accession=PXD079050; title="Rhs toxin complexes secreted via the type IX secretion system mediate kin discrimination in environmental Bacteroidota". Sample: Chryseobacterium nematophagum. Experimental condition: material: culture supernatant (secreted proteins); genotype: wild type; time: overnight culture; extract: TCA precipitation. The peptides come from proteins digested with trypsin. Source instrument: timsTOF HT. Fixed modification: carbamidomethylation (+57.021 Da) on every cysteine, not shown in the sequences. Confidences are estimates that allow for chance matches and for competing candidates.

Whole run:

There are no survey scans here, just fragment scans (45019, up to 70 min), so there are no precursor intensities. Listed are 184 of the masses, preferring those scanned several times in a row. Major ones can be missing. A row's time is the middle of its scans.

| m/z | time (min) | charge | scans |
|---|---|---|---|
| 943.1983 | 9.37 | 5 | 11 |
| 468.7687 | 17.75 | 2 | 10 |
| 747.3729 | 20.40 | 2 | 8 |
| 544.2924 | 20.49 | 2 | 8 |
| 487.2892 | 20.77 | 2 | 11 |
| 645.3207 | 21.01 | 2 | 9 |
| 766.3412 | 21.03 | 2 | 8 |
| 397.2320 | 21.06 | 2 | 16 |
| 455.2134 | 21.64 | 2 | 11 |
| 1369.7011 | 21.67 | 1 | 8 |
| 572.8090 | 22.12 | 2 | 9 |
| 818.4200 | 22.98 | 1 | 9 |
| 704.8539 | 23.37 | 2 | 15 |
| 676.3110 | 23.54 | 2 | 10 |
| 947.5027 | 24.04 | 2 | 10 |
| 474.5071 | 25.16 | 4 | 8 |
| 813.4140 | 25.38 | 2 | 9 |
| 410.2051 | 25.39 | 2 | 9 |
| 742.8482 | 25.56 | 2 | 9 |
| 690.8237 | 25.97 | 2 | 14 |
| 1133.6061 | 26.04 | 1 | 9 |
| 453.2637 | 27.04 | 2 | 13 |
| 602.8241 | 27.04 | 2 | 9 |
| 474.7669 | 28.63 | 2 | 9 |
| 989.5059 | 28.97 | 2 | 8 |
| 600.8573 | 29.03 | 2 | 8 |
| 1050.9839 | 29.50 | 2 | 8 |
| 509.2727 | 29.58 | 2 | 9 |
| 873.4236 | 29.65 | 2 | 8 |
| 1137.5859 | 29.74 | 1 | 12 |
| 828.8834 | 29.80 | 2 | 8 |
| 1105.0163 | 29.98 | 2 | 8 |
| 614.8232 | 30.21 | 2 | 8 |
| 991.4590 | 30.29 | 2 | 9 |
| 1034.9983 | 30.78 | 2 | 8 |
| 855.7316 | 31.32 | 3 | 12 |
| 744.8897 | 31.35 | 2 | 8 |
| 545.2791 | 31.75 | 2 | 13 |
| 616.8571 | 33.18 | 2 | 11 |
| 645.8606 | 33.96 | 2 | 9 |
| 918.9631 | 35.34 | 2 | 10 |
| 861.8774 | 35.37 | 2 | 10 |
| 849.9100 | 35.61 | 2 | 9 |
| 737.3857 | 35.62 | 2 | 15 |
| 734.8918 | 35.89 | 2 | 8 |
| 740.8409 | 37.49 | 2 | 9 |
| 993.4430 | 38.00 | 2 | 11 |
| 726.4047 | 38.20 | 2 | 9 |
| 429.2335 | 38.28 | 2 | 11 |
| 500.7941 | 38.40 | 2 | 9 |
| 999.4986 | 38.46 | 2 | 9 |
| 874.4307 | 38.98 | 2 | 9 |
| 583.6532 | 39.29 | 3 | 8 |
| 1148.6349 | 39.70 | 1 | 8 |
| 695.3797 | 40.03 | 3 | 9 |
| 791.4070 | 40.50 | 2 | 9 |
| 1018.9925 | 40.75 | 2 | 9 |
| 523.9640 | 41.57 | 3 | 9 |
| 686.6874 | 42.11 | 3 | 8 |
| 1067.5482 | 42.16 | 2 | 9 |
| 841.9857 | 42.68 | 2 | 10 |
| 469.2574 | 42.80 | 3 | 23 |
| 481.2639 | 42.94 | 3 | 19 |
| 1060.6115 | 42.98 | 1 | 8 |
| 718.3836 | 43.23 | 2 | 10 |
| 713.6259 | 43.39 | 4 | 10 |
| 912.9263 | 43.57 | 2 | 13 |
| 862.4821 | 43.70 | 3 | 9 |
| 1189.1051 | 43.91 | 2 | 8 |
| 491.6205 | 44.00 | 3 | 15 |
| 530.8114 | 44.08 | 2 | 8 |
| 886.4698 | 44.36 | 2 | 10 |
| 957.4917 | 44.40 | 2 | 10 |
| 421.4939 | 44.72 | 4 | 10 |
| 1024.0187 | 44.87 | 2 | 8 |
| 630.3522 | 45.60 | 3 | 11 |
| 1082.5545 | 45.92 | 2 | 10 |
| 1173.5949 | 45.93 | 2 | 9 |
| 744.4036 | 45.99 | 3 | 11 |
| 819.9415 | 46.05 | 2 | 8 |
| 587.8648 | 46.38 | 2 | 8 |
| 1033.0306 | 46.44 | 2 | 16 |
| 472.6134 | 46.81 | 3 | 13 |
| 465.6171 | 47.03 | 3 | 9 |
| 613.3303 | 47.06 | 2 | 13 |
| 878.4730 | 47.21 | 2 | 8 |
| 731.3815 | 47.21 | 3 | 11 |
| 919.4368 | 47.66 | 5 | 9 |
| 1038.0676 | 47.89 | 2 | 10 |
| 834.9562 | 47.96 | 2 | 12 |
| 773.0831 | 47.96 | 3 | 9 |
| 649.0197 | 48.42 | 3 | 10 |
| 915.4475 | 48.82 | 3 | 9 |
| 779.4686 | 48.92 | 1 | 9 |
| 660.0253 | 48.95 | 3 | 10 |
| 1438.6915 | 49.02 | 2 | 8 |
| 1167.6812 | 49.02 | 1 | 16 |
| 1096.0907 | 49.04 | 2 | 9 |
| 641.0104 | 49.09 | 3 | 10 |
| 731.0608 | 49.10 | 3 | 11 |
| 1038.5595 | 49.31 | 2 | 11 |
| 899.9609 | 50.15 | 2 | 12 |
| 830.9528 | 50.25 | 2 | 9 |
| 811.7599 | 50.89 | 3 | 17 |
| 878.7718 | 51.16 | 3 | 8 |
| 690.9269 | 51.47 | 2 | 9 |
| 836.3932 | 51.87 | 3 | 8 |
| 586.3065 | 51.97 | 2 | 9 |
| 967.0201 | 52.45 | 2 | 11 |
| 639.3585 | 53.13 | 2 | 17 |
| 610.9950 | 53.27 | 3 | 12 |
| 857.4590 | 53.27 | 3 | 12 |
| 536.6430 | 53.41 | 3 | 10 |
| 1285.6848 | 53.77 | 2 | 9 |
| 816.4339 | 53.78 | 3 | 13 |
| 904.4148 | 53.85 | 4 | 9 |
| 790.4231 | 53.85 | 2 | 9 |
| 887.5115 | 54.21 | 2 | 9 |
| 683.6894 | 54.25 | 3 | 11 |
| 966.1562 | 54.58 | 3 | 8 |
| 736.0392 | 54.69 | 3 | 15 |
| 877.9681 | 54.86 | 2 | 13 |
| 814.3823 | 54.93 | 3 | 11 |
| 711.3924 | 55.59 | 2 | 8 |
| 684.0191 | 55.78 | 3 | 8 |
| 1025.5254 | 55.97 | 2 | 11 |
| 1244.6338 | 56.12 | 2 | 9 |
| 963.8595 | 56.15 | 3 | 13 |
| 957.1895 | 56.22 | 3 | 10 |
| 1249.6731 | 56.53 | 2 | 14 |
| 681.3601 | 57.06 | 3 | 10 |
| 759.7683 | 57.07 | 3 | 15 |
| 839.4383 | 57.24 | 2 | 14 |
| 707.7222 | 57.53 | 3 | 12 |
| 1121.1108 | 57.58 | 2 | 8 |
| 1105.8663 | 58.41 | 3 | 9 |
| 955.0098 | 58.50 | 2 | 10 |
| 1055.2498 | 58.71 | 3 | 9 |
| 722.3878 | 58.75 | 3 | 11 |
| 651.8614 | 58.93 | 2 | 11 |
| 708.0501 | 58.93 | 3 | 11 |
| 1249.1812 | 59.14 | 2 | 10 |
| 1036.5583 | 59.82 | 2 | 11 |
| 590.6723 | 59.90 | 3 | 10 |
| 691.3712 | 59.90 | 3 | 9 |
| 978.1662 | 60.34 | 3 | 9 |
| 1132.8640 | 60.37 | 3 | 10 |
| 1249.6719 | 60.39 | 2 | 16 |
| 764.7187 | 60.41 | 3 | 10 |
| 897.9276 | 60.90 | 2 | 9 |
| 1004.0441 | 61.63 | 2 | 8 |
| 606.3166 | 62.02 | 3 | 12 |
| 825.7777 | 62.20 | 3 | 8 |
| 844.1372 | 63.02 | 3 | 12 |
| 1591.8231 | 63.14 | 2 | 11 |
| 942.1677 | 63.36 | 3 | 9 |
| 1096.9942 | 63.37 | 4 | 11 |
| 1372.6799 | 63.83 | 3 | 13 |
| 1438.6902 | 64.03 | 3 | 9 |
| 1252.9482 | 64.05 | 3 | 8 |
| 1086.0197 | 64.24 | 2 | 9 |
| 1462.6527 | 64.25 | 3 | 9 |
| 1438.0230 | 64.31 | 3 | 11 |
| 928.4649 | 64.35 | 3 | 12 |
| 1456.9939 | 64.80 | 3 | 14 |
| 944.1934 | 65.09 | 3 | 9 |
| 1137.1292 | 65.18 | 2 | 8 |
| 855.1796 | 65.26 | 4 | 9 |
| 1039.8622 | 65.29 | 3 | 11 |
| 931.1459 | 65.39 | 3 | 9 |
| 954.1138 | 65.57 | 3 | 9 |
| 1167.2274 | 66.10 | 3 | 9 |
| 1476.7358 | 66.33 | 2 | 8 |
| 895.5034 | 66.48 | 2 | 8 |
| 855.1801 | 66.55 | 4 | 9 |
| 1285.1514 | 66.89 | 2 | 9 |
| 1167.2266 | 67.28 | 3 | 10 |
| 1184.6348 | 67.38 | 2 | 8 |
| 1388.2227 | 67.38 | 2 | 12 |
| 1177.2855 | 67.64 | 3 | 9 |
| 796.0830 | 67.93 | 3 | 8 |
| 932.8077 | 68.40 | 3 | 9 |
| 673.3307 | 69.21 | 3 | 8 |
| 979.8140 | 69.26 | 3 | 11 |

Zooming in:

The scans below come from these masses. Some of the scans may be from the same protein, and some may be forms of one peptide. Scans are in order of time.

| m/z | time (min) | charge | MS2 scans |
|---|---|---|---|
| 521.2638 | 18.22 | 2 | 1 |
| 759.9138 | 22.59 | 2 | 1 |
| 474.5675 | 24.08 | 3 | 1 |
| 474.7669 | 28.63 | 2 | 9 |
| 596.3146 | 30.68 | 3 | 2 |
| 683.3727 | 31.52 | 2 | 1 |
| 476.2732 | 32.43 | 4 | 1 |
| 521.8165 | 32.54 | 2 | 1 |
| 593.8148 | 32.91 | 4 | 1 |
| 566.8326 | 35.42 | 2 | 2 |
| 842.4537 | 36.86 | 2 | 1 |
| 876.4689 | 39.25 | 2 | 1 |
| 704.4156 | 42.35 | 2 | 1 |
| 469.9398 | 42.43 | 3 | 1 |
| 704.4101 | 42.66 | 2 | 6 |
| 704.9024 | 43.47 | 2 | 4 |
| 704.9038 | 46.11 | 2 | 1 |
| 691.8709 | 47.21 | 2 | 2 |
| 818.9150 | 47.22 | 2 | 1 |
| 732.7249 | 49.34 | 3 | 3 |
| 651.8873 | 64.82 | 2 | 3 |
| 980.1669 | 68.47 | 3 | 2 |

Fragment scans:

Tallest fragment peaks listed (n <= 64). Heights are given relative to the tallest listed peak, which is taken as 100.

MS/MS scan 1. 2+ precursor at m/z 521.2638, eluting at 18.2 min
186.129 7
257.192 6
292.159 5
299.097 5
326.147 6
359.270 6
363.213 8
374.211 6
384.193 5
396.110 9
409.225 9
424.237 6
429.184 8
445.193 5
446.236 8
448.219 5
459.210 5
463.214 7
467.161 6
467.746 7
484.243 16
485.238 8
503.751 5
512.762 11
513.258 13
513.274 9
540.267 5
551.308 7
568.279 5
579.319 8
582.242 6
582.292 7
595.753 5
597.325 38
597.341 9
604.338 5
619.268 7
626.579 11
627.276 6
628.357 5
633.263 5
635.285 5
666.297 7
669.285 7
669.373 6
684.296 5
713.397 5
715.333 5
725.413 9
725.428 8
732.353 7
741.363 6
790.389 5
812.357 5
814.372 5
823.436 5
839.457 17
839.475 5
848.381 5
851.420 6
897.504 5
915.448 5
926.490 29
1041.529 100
Candidates:
1. DSNKLSSYK [0.99]
From: T9SS C-terminal target domain-containing protein (D1632_15930, A0A3M7L8W7)
Fragment ions:
- y4, 484.243
- y5, 597.325
- y6, 725.413
- y6^2+, 363.213
- y7, 839.457
- y8, 926.490
- b7, 732.353
- b8^2+, 448.219
- y5-H2O, 579.319
- b3-H2O, 299.097
- b5-H2O, 540.267
- b7-NH3, 715.333
- p, 1041.529

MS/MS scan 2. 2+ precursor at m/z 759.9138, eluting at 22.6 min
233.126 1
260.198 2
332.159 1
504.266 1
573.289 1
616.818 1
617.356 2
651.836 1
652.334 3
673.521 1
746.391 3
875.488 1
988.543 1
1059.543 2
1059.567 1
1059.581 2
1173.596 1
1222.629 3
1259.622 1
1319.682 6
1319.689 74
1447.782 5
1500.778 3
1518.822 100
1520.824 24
Candidates:
1. AKPYANKEIDELK [0.90]
From: oligopeptidase A (D1632_06340, A0A3M7LB48)
Fragment ions:
- y2, 260.198
- y4, 504.266
- y5, 617.356
- y6, 746.391
- y8, 988.543
- y9, 1059.567
- y10, 1222.629
- y11, 1319.682
- y12, 1447.782
- b11, 1259.622
- y11-NH3^2+, 651.836
- p, 1518.822

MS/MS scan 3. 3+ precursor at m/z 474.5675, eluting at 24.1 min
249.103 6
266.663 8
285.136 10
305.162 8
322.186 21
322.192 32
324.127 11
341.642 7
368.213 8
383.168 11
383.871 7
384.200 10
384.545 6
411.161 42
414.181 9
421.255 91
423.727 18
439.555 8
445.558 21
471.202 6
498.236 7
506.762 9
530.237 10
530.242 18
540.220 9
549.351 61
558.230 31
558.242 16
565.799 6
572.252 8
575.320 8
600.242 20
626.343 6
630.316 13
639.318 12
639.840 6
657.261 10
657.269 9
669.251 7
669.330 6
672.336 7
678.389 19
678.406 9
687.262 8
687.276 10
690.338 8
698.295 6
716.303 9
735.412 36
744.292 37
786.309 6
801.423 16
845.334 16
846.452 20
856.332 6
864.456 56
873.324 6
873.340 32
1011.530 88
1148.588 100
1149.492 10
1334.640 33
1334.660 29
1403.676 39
Candidates:
1. SLQDNADIKDFR [0.30]
2. anything else [0.70]
From: Periplasmic chaperone PpiD (D1631_04330, A0A3M7TD75), if the peptide is right
Fragment ions:
- y2, 322.186
- y5, 678.389
- y7, 864.456
- y11, 1334.660
- y11^3+, 445.558
- b5, 558.242
- y2-NH3, 305.162
- y7-H2O, 846.452
- y7-H2O^2+, 423.727

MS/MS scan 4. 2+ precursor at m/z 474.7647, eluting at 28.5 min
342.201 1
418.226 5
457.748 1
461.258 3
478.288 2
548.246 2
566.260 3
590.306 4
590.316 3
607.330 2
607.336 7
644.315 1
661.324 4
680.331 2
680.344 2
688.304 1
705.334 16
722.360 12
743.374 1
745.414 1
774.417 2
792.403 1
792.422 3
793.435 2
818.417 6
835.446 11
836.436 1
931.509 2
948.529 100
Candidates: unassigned

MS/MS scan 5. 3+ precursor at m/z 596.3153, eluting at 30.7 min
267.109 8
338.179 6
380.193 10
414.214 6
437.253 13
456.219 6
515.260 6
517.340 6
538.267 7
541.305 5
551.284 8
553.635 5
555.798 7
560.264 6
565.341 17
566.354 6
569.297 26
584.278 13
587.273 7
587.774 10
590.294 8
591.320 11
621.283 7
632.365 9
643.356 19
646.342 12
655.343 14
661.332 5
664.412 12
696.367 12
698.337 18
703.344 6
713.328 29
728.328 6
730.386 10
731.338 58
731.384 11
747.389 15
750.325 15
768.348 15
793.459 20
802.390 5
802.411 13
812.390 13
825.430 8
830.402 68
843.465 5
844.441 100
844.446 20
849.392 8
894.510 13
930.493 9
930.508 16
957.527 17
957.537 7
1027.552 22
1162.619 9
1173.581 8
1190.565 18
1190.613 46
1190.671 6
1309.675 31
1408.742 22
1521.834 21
Candidates:
1. HYITSEVLPDDKIEK [0.99]
From: oligopeptidase A (D1632_06340, A0A3M7LB48)
Fragment ions:
- y4, 517.340
- y5, 632.365
- y6, 747.389
- y7, 844.441
- y8, 957.527
- y14^2+, 825.430
- b3, 414.214
- b4, 515.260
- b6, 731.338
- b7, 830.402
- b5-H2O, 584.278
- b6-H2O, 713.328
- b7-H2O, 812.390
- a6, 703.344
- a7, 802.411
- int(PDDKI), 569.297
- int(PDDKIE), 698.337
Looks chimeric with: EHLVEATNTEVKVYR, charge 3, m/z 596.65; its peaks: b2 267.109, b3 380.193, y3 437.253, y5 664.412, y6 793.459, y7 894.510, y11 1309.675, y12 1408.742, y13 1521.834

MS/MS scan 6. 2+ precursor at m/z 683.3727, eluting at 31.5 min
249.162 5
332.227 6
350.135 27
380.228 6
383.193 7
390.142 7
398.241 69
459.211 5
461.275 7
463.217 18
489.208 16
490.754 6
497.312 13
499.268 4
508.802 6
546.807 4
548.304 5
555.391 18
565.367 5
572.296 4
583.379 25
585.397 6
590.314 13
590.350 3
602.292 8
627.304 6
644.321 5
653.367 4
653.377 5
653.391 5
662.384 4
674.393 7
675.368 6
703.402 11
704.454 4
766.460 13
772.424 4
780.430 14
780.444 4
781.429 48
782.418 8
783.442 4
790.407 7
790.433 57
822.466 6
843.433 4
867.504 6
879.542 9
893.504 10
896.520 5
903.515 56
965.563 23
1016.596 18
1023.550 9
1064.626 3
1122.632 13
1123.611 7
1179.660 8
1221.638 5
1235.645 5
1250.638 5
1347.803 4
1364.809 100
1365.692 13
Candidates:
1. GEYIISIEEKGK [0.99]
From: T9SS C-terminal target domain-containing protein (D1632_15930, A0A3M7L8W7)
Fragment ions:
- y3, 332.227
- y4, 461.275
- y5, 590.314
- y6, 703.402
- y7, 790.433
- y8, 903.515
- y9, 1016.596
- y9^2+, 508.802
- y10, 1179.660
- b3, 350.135
- b4, 463.217
- y5-H2O, 572.296
- y7-H2O, 772.424
- int(SIEE), 459.211

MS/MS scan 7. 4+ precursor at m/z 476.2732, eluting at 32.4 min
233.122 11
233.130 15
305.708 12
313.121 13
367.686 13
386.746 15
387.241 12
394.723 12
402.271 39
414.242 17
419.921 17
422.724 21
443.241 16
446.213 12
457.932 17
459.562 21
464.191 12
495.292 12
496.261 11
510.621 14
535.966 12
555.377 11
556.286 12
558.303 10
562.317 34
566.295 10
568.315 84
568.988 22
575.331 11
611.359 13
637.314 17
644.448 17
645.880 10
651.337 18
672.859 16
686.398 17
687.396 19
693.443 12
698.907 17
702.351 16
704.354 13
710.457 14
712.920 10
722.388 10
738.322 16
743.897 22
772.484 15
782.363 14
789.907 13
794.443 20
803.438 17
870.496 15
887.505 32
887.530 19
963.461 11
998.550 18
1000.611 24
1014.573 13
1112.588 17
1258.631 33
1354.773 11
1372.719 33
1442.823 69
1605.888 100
Against scan 2, the neutral mass is about 383.25 Da heavier. Moved by the same mass: scan 2's y4 to 887.530 (y8 here), y5 to 1000.611 (y9 here), y9 to 1442.823 (y13 here), y10 to 1605.888 (y14 here).
Candidates:
1. AKPYANKEIDELKALAK [0.99]
From: oligopeptidase A (D1632_06340, A0A3M7LB48)
Fragment ions:
- y4, 402.271
- y7, 772.484
- y7^2+, 386.746
- y8, 887.530
- y9, 1000.611
- y11^3+, 419.921
- y12^2+, 686.398
- y12^3+, 457.932
- y13, 1442.823
- y14, 1605.888
- y14^2+, 803.438
- y14^3+, 535.966
- y15^3+, 568.315
- b12, 1372.719
- b15^3+, 562.317
- y8-NH3, 870.496
- y12-NH3, 1354.773
- y13-H2O^2+, 712.920
- y14-H2O^2+, 794.443
- b9-NH3, 998.550
- b10-H2O, 1112.588

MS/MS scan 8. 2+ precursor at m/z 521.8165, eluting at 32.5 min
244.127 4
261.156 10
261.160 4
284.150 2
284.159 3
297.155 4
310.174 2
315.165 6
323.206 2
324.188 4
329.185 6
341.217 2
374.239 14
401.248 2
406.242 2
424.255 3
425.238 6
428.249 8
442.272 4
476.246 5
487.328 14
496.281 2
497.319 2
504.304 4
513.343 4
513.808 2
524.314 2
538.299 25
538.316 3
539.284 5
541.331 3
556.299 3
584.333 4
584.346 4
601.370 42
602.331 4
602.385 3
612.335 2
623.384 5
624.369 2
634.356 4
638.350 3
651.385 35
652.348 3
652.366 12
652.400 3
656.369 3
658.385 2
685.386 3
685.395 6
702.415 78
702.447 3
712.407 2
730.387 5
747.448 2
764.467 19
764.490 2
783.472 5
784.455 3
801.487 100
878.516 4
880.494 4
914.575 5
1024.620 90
Candidates:
1. QIVTNLINK [0.99]
From: T9SS C-terminal target domain-containing protein (D1632_15930, A0A3M7L8W7)
Fragment ions:
- y2, 261.156
- y3, 374.239
- y4, 487.328
- y5, 601.370
- y6, 702.415
- y7, 801.487
- y7^2+, 401.248
- y8, 914.575
- b3, 341.217
- b4, 442.272
- b5, 556.299
- y2-NH3, 244.127
- y5-NH3, 584.346
- y6-NH3, 685.386
- y7-H2O, 783.472
- y7-NH3, 784.455
- b3-H2O, 323.206
- b3-NH3, 324.188
- b4-H2O, 424.255
- b4-NH3, 425.238
- b5-H2O, 538.299
- b5-NH3, 539.284
- b6-H2O, 651.385
- b6-NH3, 652.366
- b7-H2O, 764.467
- b8-H2O, 878.516
- int(VTN-H2O), 297.155
- int(VTN), 315.165
- int(TNL), 329.185
- int(IVTN), 428.249

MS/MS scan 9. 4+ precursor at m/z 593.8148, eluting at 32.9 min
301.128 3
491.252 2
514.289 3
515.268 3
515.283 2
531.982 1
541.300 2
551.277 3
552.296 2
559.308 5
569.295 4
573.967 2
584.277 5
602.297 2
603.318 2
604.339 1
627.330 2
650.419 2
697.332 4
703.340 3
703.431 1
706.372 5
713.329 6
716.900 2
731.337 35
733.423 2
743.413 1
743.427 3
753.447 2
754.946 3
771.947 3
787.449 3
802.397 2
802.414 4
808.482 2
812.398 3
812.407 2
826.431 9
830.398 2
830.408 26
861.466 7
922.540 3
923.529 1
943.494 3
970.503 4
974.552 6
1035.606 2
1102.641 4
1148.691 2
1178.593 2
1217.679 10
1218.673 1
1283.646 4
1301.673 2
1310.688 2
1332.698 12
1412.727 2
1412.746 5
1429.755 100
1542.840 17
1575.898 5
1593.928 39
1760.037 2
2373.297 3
Compared with scan 5, the neutral mass is about 585.31 Da heavier. The peaks in common include scan 5's b4, b6 and b7. Shifted by that mass: that scan's y4 to 1102.641 (y9 here), y5 to 1217.679 (y10 here), y6 to 1332.698 (y11 here), y7 to 1429.755 (y12 here), y8 to 1542.840 (y13 here).
Candidates:
1. HYITSEVLPDDKIEKIEQSK [0.99]
From: oligopeptidase A (D1632_06340, A0A3M7LB48)
Fragment ions:
- y4, 491.252
- y5, 604.339
- y7, 861.466
- y8, 974.552
- y9, 1102.641
- y10, 1217.679
- y11, 1332.698
- y12, 1429.755
- y13, 1542.840
- b2, 301.128
- b4, 515.268
- b5, 602.297
- b6, 731.337
- b7, 830.408
- b8, 943.494
- y12-NH3, 1412.727
- y12-H2O^2+, 706.372
- b5-H2O, 584.277
- b6-H2O, 713.329
- b7-H2O, 812.398
- a6, 703.340
- a7, 802.414
- int(PDDKI), 569.295
- y10 M+1, 1218.673

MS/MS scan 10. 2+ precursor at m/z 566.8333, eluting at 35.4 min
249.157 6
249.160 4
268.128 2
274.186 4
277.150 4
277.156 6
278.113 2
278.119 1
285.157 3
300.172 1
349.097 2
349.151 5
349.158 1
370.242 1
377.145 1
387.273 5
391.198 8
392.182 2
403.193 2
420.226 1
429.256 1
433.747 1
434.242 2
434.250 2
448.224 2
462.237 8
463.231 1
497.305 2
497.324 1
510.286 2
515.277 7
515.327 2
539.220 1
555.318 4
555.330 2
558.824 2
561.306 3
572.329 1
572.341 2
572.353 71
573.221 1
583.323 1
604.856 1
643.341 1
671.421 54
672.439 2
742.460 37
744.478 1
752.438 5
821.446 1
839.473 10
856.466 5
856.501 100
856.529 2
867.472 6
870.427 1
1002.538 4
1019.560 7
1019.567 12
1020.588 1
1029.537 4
Candidates:
1. LYNAVGQLVR [0.99]
From: T9SS C-terminal target domain-containing protein (D1632_15930, A0A3M7L8W7)
Fragment ions:
- y2, 274.186
- y3, 387.273
- y4, 515.327
- y5, 572.353
- y6, 671.421
- y7, 742.460
- y8, 856.501
- y9, 1019.560
- y9^2+, 510.286
- b2, 277.156
- b3, 391.198
- b4, 462.237
- b5, 561.306
- y3-NH3, 370.242
- y4-H2O, 497.324
- y5-NH3, 555.330
- y8-NH3, 839.473
- y9-NH3, 1002.538
- a2, 249.160
- a4, 434.242
- int(YN), 278.113
- int(NAV), 285.157
- int(YNA), 349.151
- int(YNAV), 448.224

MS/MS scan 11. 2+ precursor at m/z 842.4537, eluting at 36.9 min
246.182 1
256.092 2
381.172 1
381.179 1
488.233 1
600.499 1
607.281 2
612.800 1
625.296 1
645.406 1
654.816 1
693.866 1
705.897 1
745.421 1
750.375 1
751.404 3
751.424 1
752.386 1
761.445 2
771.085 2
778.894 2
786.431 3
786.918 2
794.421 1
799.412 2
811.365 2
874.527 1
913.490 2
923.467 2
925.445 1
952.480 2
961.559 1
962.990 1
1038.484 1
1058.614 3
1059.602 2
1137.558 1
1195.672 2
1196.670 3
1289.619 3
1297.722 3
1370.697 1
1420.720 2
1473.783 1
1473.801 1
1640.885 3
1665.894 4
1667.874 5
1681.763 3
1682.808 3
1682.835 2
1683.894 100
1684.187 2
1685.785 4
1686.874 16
Candidates:
1. SGEITHGQIN(+0.98)VSTLVK [0.90]
From: T9SS C-terminal target domain-containing protein (D1632_15930, A0A3M7L8W7)
Fragment ions:
- y2, 246.182
- y7, 761.445
- y8, 874.527
- y10, 1059.602
- y11, 1196.670
- y12, 1297.722
- y13^2+, 705.897
- b5, 488.233
- b6, 625.296
- b9, 923.467
- b10, 1038.484
- b11, 1137.558
- b12^2+, 612.800
- b3-H2O, 256.092
- b6-H2O, 607.281
- b13-NH3^2+, 654.816
- b14-H2O, 1420.720
- p, 1683.894

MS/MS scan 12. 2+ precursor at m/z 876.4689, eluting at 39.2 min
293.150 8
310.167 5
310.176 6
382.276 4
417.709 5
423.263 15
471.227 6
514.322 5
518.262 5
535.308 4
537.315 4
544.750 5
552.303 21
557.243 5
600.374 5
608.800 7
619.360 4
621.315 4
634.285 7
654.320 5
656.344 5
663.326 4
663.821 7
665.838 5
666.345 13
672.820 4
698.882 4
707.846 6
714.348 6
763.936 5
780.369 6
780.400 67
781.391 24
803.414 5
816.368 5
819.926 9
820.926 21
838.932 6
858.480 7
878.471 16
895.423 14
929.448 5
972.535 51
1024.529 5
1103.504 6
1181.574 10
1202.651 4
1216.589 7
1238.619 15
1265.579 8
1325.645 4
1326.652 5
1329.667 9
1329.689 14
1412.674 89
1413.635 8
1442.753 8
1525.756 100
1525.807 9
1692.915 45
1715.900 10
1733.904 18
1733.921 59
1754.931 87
Candidates:
1. ILLSSGGTKDPMELYK [0.99]
From: oligopeptidase A (D1632_06340, A0A3M7LB48)
Fragment ions:
- y2, 310.176
- y3, 423.263
- y4, 552.303
- y6, 780.400
- y7, 895.423
- y10, 1181.574
- y11, 1238.619
- y12, 1325.645
- y12^2+, 663.326
- y13, 1412.674
- y14, 1525.756
- y15^2+, 819.926
- b5, 514.322
- b10, 972.535
- b13, 1329.667
- b14, 1442.753
- b15^2+, 803.414
- y2-NH3, 293.150
- y12-H2O^2+, 654.320
- b13-H2O^2+, 656.344
- int(PMEL), 471.227
- y12 M+1, 1326.652

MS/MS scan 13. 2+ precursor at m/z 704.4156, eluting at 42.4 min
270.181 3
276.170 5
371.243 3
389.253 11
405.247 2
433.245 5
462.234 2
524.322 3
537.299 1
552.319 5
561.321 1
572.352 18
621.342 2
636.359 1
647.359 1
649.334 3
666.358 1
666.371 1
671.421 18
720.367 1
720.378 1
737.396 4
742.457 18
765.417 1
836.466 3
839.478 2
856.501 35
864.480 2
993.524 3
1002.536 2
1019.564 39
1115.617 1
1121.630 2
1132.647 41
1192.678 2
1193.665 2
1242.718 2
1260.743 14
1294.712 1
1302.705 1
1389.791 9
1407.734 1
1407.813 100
Against scan 10, this peptide measures about 275.16 Da heavier. Shared peaks include scan 10's y5, y6, y7, y8 and y9. Moved by the same mass: that scan's b2 to 552.319 (b4 here), b3 to 666.358 (b5 here), b4 to 737.396 (b6 here), b5 to 836.466 (b7 here).
Candidates:
1. FKLYNAVGQLVR [0.99]
From: T9SS C-terminal target domain-containing protein (D1632_15930, A0A3M7L8W7)
Fragment ions:
- y5, 572.352
- y6, 671.421
- y7, 742.457
- y8, 856.501
- y9, 1019.564
- y10, 1132.647
- y11, 1260.743
- b2, 276.170
- b3, 389.253
- b4, 552.319
- b5, 666.358
- b6, 737.396
- b7, 836.466
- y8-NH3, 839.478
- y9-NH3, 1002.536
- y10-NH3, 1115.617
- b3-H2O, 371.243
- b5-NH3, 649.334
- b6-NH3, 720.367
- a4, 524.322
- p, 1407.813
- int(KLY), 405.247
- int(LYNA), 462.234

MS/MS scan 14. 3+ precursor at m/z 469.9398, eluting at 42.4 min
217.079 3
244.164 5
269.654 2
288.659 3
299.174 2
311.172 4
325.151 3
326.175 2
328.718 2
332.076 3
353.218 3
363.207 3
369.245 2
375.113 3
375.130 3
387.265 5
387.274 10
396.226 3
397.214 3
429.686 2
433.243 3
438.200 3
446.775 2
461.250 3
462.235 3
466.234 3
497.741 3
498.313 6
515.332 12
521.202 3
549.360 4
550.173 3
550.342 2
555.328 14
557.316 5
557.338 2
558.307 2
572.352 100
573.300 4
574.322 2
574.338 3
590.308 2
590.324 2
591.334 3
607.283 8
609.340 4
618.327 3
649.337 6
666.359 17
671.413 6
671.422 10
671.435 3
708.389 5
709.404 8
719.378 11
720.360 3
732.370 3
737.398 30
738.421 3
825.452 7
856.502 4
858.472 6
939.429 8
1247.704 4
Same neutral mass as scan 13, in a different charge state and at about the same time. Shared peaks include that scan's b5, b6, y5, y6 and y8.
Candidates:
1. FKLYNAVGQLVR [0.99]
From: T9SS C-terminal target domain-containing protein (D1632_15930, A0A3M7L8W7)
Fragment ions:
- y3, 387.274
- y4, 515.332
- y5, 572.352
- y6, 671.422
- y8, 856.502
- b5, 666.359
- b6, 737.398
- y5-NH3, 555.328
- b5-NH3, 649.337
- a6, 709.404
- int(GQL), 299.174
- int(LYNA), 462.235

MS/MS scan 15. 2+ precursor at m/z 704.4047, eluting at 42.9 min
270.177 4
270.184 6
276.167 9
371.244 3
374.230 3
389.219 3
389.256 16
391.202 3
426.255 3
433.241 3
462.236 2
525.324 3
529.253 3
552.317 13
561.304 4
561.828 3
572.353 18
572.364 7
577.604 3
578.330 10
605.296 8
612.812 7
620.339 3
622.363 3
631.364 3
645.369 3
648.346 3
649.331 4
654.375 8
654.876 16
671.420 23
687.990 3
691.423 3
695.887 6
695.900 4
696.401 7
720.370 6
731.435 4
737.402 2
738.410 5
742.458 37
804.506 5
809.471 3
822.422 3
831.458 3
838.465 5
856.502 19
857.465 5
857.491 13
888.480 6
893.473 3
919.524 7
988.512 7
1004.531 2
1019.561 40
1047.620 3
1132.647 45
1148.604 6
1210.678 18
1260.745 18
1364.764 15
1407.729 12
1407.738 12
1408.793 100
The same neutral mass as scan 14, in a different charge state and at about the same time. The peaks in common include that scan's b6, y5, y6 and y8.
Candidates:
1. FKLYNAVGQLVR [0.99]
From: T9SS C-terminal target domain-containing protein (D1632_15930, A0A3M7L8W7)
Fragment ions:
- y5, 572.353
- y6, 671.420
- y7, 742.458
- y8, 856.502
- y9, 1019.561
- y10, 1132.647
- y11, 1260.745
- b2, 276.167
- b3, 389.256
- b4, 552.317
- b6, 737.402
- y11-NH3^2+, 622.363
- b3-H2O, 371.244
- b5-H2O, 648.346
- b5-NH3, 649.331
- b6-NH3, 720.370
- b9-NH3, 1004.531
- p-NH3^2+, 695.900
- int(LYNA), 462.236
- p-NH3^2+ M+1, 696.401
Looks chimeric with: TPYKDLLGFNIK, charge 2, m/z 704.90; its peaks: y5 578.330, b5 605.296, b7 831.458, b8 888.480, y8 919.524, y9 1047.620, y10 1210.678

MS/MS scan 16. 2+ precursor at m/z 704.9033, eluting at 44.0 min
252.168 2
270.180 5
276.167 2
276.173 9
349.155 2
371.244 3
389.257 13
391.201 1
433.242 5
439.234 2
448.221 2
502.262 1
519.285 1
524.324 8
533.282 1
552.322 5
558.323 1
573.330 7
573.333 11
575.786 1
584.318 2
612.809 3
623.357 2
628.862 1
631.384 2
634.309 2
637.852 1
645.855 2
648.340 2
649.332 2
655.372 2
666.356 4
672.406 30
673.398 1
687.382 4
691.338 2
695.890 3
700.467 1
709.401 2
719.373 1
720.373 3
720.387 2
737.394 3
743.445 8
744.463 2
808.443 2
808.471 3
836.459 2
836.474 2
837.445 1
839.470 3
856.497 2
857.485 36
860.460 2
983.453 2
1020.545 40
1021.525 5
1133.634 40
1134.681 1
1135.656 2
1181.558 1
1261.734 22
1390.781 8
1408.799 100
Against scan 13, the neutral mass is about 0.98 Da heavier. Recurring here: scan 13's b2, b3, b4, b5, b6 and b7. Moved by the same mass: scan 13's y5 to 573.333, y6 to 672.406, y7 to 743.445, y8 to 857.485, y9 to 1020.545.
Candidates:
1. FKLYNAVGQ(+0.98)LVR [0.95]
From: T9SS C-terminal target domain-containing protein (D1632_15930, A0A3M7L8W7)
Fragment ions:
- y5, 573.333
- y6, 672.406
- y7, 743.445
- y8, 857.485
- y9, 1020.545
- y10, 1133.634
- y11, 1261.734
- b2, 276.173
- b3, 389.257
- b4, 552.322
- b5, 666.356
- b6, 737.394
- b7, 836.474
- y6-NH3, 655.372
- y9-NH3^2+, 502.262
- b3-H2O, 371.244
- b5-H2O, 648.340
- b5-NH3, 649.332
- b6-NH3, 720.373
- a4, 524.324
- a6, 709.401
- a7, 808.471
- p-H2O^2+, 695.890
- p, 1408.799
- int(LYN), 391.201
- int(YNAV), 448.221

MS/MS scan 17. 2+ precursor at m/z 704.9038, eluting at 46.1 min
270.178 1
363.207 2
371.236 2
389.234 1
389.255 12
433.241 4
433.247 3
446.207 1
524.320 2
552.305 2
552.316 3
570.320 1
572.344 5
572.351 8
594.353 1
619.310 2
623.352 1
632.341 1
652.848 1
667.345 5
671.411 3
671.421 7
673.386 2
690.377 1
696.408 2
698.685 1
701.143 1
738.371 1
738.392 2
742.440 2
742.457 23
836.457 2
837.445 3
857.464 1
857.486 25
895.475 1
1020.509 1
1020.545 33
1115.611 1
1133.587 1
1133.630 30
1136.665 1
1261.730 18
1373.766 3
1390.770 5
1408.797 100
Same precursor as scan 16, but 2 min later. A modification may sit on another residue here, which would move the fragments between the two sites. The peaks in common include scan 16's b3, b4, y8, y9, y10 and y11.
Candidates:
1. FKLYN(+0.98)AVGQLVR [0.99]
From: T9SS C-terminal target domain-containing protein (D1632_15930, A0A3M7L8W7)
Fragment ions:
- y5, 572.351
- y6, 671.421
- y7, 742.457
- y8, 857.486
- y9, 1020.545
- y10, 1133.630
- y11, 1261.730
- b3, 389.255
- b4, 552.316
- b5, 667.345
- b6, 738.392
- b7, 837.445
- a4, 524.320
- p, 1408.797

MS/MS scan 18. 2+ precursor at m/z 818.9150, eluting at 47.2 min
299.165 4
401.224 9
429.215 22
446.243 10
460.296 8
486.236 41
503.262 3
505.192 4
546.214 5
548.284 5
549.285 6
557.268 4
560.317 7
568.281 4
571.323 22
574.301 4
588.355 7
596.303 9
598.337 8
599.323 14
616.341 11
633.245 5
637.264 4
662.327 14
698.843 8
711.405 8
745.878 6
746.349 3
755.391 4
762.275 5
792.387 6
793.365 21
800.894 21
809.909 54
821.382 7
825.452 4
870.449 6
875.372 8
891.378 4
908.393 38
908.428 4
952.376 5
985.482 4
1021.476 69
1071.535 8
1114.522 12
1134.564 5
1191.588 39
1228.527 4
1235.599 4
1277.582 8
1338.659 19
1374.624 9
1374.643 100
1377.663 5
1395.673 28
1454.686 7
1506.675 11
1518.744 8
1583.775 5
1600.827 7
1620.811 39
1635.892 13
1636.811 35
Candidates:
1. QLGFGILDMNYHTK [0.99]
From: oligopeptidase A (D1632_06340, A0A3M7LB48)
Fragment ions:
- y4, 548.284
- y5, 662.327
- y6, 793.365
- y7, 908.393
- y8, 1021.476
- y9, 1134.564
- y10, 1191.588
- y10^2+, 596.303
- y11, 1338.659
- y12, 1395.673
- b4, 446.243
- b5, 503.262
- b6, 616.341
- y7-NH3, 891.378
- y12-H2O, 1377.663
- y13-H2O^2+, 745.878
- b4-NH3, 429.215
- b5-NH3, 486.236
- b6-H2O, 598.337
- b6-NH3, 599.323
- b10-H2O, 1071.535
- a6, 588.355
- p-H2O^2+, 809.909
- p, 1636.811
- int(MNYH), 546.214

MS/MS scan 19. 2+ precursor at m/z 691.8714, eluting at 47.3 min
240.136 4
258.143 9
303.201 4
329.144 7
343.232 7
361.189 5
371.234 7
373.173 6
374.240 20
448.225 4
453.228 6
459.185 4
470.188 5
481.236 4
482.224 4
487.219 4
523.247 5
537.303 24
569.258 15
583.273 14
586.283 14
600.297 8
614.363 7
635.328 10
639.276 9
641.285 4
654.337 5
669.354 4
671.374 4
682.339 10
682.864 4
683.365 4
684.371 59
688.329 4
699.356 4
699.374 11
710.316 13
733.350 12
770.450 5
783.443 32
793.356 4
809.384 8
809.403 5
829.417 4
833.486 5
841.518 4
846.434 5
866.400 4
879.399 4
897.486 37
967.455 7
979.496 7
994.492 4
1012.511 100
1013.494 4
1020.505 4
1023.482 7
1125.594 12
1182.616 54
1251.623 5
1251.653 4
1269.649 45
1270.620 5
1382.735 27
Candidates:
1. ISGIDNVFYAVGK [0.99]
From: T9SS C-terminal target domain-containing protein (D1632_15930, A0A3M7L8W7)
Fragment ions:
- y3, 303.201
- y4, 374.240
- y5, 537.303
- y6, 684.371
- y7, 783.443
- y8, 897.486
- y9, 1012.511
- y10, 1125.594
- y11, 1182.616
- y12, 1269.649
- y12^2+, 635.328
- b3, 258.143
- b4, 371.234
- b6, 600.297
- b7, 699.374
- b8, 846.434
- y9-H2O, 994.492
- y12-H2O, 1251.623
- b3-H2O, 240.136
- b6-NH3, 583.273
- b7-NH3, 682.339
- b8-NH3, 829.417
- a4, 343.232
- a7, 671.374
- p-H2O^2+, 682.864
- p-NH3^2+, 683.365
- p, 1382.735
- int(DNV), 329.144
- int(NVF), 361.189
- int(SGID), 373.173

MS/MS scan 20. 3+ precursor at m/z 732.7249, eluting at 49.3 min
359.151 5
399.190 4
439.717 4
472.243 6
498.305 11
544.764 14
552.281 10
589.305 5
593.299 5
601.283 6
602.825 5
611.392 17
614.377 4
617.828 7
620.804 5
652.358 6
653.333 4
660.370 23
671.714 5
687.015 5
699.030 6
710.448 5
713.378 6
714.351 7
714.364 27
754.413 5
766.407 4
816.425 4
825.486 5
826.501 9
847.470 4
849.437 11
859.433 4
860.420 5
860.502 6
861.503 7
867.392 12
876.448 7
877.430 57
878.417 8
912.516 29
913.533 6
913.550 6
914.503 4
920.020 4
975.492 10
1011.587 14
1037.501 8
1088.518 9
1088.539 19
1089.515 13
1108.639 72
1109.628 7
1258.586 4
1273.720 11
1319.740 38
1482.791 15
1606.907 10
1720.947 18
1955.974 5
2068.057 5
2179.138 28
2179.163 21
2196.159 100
Candidates:
1. KDDIQ(+0.98)LYPNPVSDVLHITK [0.98]
From: T9SS C-terminal target domain-containing protein (D1632_15930, A0A3M7L8W7)
Fragment ions:
- y4, 498.305
- y5, 611.392
- y6, 710.448
- y7, 825.486
- y8, 912.516
- y9, 1011.587
- y10, 1108.639
- y12, 1319.740
- y12^2+, 660.370
- y13, 1482.791
- y18, 2068.057
- b3, 359.151
- b4, 472.243
- b5, 601.283
- b6, 714.364
- b7, 877.430
- b9, 1088.518
- b9^2+, 544.764
- b10^2+, 593.299
- b7-H2O, 859.433
- b7-NH3, 860.420
- a7, 849.437
- p, 2196.159
- int(PVSD), 399.190

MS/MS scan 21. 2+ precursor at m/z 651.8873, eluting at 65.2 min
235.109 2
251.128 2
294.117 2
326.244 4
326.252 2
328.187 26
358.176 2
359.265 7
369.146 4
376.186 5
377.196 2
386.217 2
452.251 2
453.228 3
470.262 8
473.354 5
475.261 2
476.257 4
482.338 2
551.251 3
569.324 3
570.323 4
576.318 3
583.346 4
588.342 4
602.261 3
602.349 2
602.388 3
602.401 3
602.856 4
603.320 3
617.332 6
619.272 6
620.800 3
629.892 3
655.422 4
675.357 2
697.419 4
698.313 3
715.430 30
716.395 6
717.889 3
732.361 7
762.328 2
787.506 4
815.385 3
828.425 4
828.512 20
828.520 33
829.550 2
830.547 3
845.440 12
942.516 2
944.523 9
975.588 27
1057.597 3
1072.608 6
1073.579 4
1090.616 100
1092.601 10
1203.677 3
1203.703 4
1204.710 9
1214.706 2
Candidates:
1. VLDFLNELLVK [0.99]
From: oligopeptidase A (D1632_06340, A0A3M7LB48)
Fragment ions:
- y3, 359.265
- y6, 715.430
- y7, 828.520
- y8, 975.588
- y9, 1090.616
- y10, 1203.703
- y10^2+, 602.349
- b3, 328.187
- b4, 475.261
- b5, 588.342
- b8, 944.523
- b9, 1057.597
- y6-H2O, 697.419
- y9-H2O, 1072.608
- y9-NH3, 1073.579
- b5-H2O, 570.323
- int(LLV), 326.244
- int(LDF), 376.186
- int(LNEL), 470.262

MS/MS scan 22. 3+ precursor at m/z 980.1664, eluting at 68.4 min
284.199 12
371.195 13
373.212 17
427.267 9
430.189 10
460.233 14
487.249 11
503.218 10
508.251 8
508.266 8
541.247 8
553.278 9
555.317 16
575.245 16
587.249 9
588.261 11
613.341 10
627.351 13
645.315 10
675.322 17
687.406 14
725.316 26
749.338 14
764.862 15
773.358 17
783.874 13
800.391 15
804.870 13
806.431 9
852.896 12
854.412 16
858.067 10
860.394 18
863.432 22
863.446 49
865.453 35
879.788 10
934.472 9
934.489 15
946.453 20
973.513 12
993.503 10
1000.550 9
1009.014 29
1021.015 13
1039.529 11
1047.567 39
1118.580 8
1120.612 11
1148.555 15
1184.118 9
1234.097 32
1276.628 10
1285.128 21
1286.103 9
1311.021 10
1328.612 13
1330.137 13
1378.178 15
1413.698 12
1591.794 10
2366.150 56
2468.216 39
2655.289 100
Candidates:
1. LAVSTTADYAAFHGGTLSGALAGINATMTR [0.90]
From: T9SS C-terminal target domain-containing protein (D1632_15930, A0A3M7L8W7)
Fragment ions:
- y4, 508.251
- y7, 806.431
- y8, 863.446
- y9, 934.472
- y10, 1047.567
- y11, 1118.580
- y20^2+, 973.513
- y21^2+, 1009.014
- y24, 2366.150
- y25^2+, 1234.097
- y27, 2655.289
- b3, 284.199
- b10, 993.503
- b20^2+, 946.453
- y6-H2O, 675.322
- b6-H2O, 555.317
- b16-H2O^2+, 773.358

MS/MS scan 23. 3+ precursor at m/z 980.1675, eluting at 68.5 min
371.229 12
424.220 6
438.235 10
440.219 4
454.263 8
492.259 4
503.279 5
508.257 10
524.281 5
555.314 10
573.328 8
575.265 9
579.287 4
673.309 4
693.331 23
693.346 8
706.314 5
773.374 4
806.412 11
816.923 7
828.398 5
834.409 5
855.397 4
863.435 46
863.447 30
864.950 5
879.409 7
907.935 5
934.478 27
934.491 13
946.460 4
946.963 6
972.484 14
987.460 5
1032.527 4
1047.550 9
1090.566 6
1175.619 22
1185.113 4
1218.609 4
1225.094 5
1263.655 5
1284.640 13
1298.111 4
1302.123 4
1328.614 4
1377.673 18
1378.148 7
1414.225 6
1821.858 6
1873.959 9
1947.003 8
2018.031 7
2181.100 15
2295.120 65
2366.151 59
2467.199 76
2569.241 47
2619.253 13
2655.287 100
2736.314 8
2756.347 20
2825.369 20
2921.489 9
The same precursor as scan 22 and at about the same time. The peaks in common include that scan's b20^2+, y4, y7, y8, y9, y10, y24 and y27.
Candidates:
1. LAVSTTADYAAFHGGTLSGALAGINATMTR [0.99]
From: T9SS C-terminal target domain-containing protein (D1632_15930, A0A3M7L8W7)
Fragment ions:
- y4, 508.257
- y5, 579.287
- y6, 693.331
- y7, 806.412
- y8, 863.435
- y9, 934.478
- y10, 1047.550
- y10^2+, 524.281
- y12, 1175.619
- y22^2+, 1090.566
- y23, 2295.120
- y24, 2366.151
- y25, 2467.199
- y26^2+, 1284.640
- y27, 2655.287
- y28^2+, 1377.673
- y29, 2825.369
- b4, 371.229
- b6, 573.328
- b20^2+, 946.460
- y25-H2O^2+, 1225.094
- y28-H2O, 2736.314
- b5-H2O, 454.263
- b6-H2O, 555.314
- b16-H2O^2+, 773.374
- b20^2+ M+1, 946.963

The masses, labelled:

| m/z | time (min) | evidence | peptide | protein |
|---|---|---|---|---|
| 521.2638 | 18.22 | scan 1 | DSNKLSSYK | T9SS C-terminal target domain-containing protein (A0A3M7L8W7) |
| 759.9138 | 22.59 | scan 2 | AKPYANKEIDELK | oligopeptidase A (A0A3M7LB48) |
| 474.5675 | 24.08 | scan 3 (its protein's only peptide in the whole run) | SLQDNADIKDFR (only a guess) | Periplasmic chaperone PpiD (A0A3M7TD75), if the peptide is right (rests on one peptide) |
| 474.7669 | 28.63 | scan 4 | unknown | - |
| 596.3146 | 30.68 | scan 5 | HYITSEVLPDDKIEK | oligopeptidase A (A0A3M7LB48) |
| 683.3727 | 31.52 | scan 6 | GEYIISIEEKGK | T9SS C-terminal target domain-containing protein (A0A3M7L8W7) |
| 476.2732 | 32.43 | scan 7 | AKPYANKEIDELKALAK | oligopeptidase A (A0A3M7LB48) |
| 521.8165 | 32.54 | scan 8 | QIVTNLINK | T9SS C-terminal target domain-containing protein (A0A3M7L8W7) |
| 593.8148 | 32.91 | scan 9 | HYITSEVLPDDKIEKIEQSK | oligopeptidase A (A0A3M7LB48) |
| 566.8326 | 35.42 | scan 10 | LYNAVGQLVR | T9SS C-terminal target domain-containing protein (A0A3M7L8W7) |
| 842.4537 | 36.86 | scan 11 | SGEITHGQIN(+0.98)VSTLVK | T9SS C-terminal target domain-containing protein (A0A3M7L8W7) |
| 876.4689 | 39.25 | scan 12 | ILLSSGGTKDPMELYK | oligopeptidase A (A0A3M7LB48) |
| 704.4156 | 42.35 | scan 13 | FKLYNAVGQLVR | T9SS C-terminal target domain-containing protein (A0A3M7L8W7) |
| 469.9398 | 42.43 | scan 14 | FKLYNAVGQLVR | T9SS C-terminal target domain-containing protein (A0A3M7L8W7) |
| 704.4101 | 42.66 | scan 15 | FKLYNAVGQLVR | T9SS C-terminal target domain-containing protein (A0A3M7L8W7) |
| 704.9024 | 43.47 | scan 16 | FKLYNAVGQ(+0.98)LVR | T9SS C-terminal target domain-containing protein (A0A3M7L8W7) |
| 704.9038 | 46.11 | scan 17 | FKLYN(+0.98)AVGQLVR | T9SS C-terminal target domain-containing protein (A0A3M7L8W7) |
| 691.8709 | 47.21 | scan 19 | ISGIDNVFYAVGK | T9SS C-terminal target domain-containing protein (A0A3M7L8W7) |
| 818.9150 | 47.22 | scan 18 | QLGFGILDMNYHTK | oligopeptidase A (A0A3M7LB48) |
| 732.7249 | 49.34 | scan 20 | KDDIQ(+0.98)LYPNPVSDVLHITK | T9SS C-terminal target domain-containing protein (A0A3M7L8W7) |
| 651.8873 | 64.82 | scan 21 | VLDFLNELLVK | oligopeptidase A (A0A3M7LB48) |
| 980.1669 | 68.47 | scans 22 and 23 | LAVSTTADYAAFHGGTLSGALAGINATMTR | T9SS C-terminal target domain-containing protein (A0A3M7L8W7) |

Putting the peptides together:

- Scans 1, 6, 8, 10, 11, 13, 14, 15, 16, 17, 19, 20, 22 and 23: 9 peptides of T9SS C-terminal target domain-containing protein (D1632_15930, A0A3M7L8W7). These scans cover residues 32-40, 198-227, 397-405, 623-635, 894-912 and 919-958 of its 968 residues.
- Scans 2, 5, 7, 9, 12, 18 and 21: 7 peptides of oligopeptidase A (D1632_06340, A0A3M7LB48). These scans cover residues 293-320, 516-535, 546-559 and 639-654 of its 672 residues.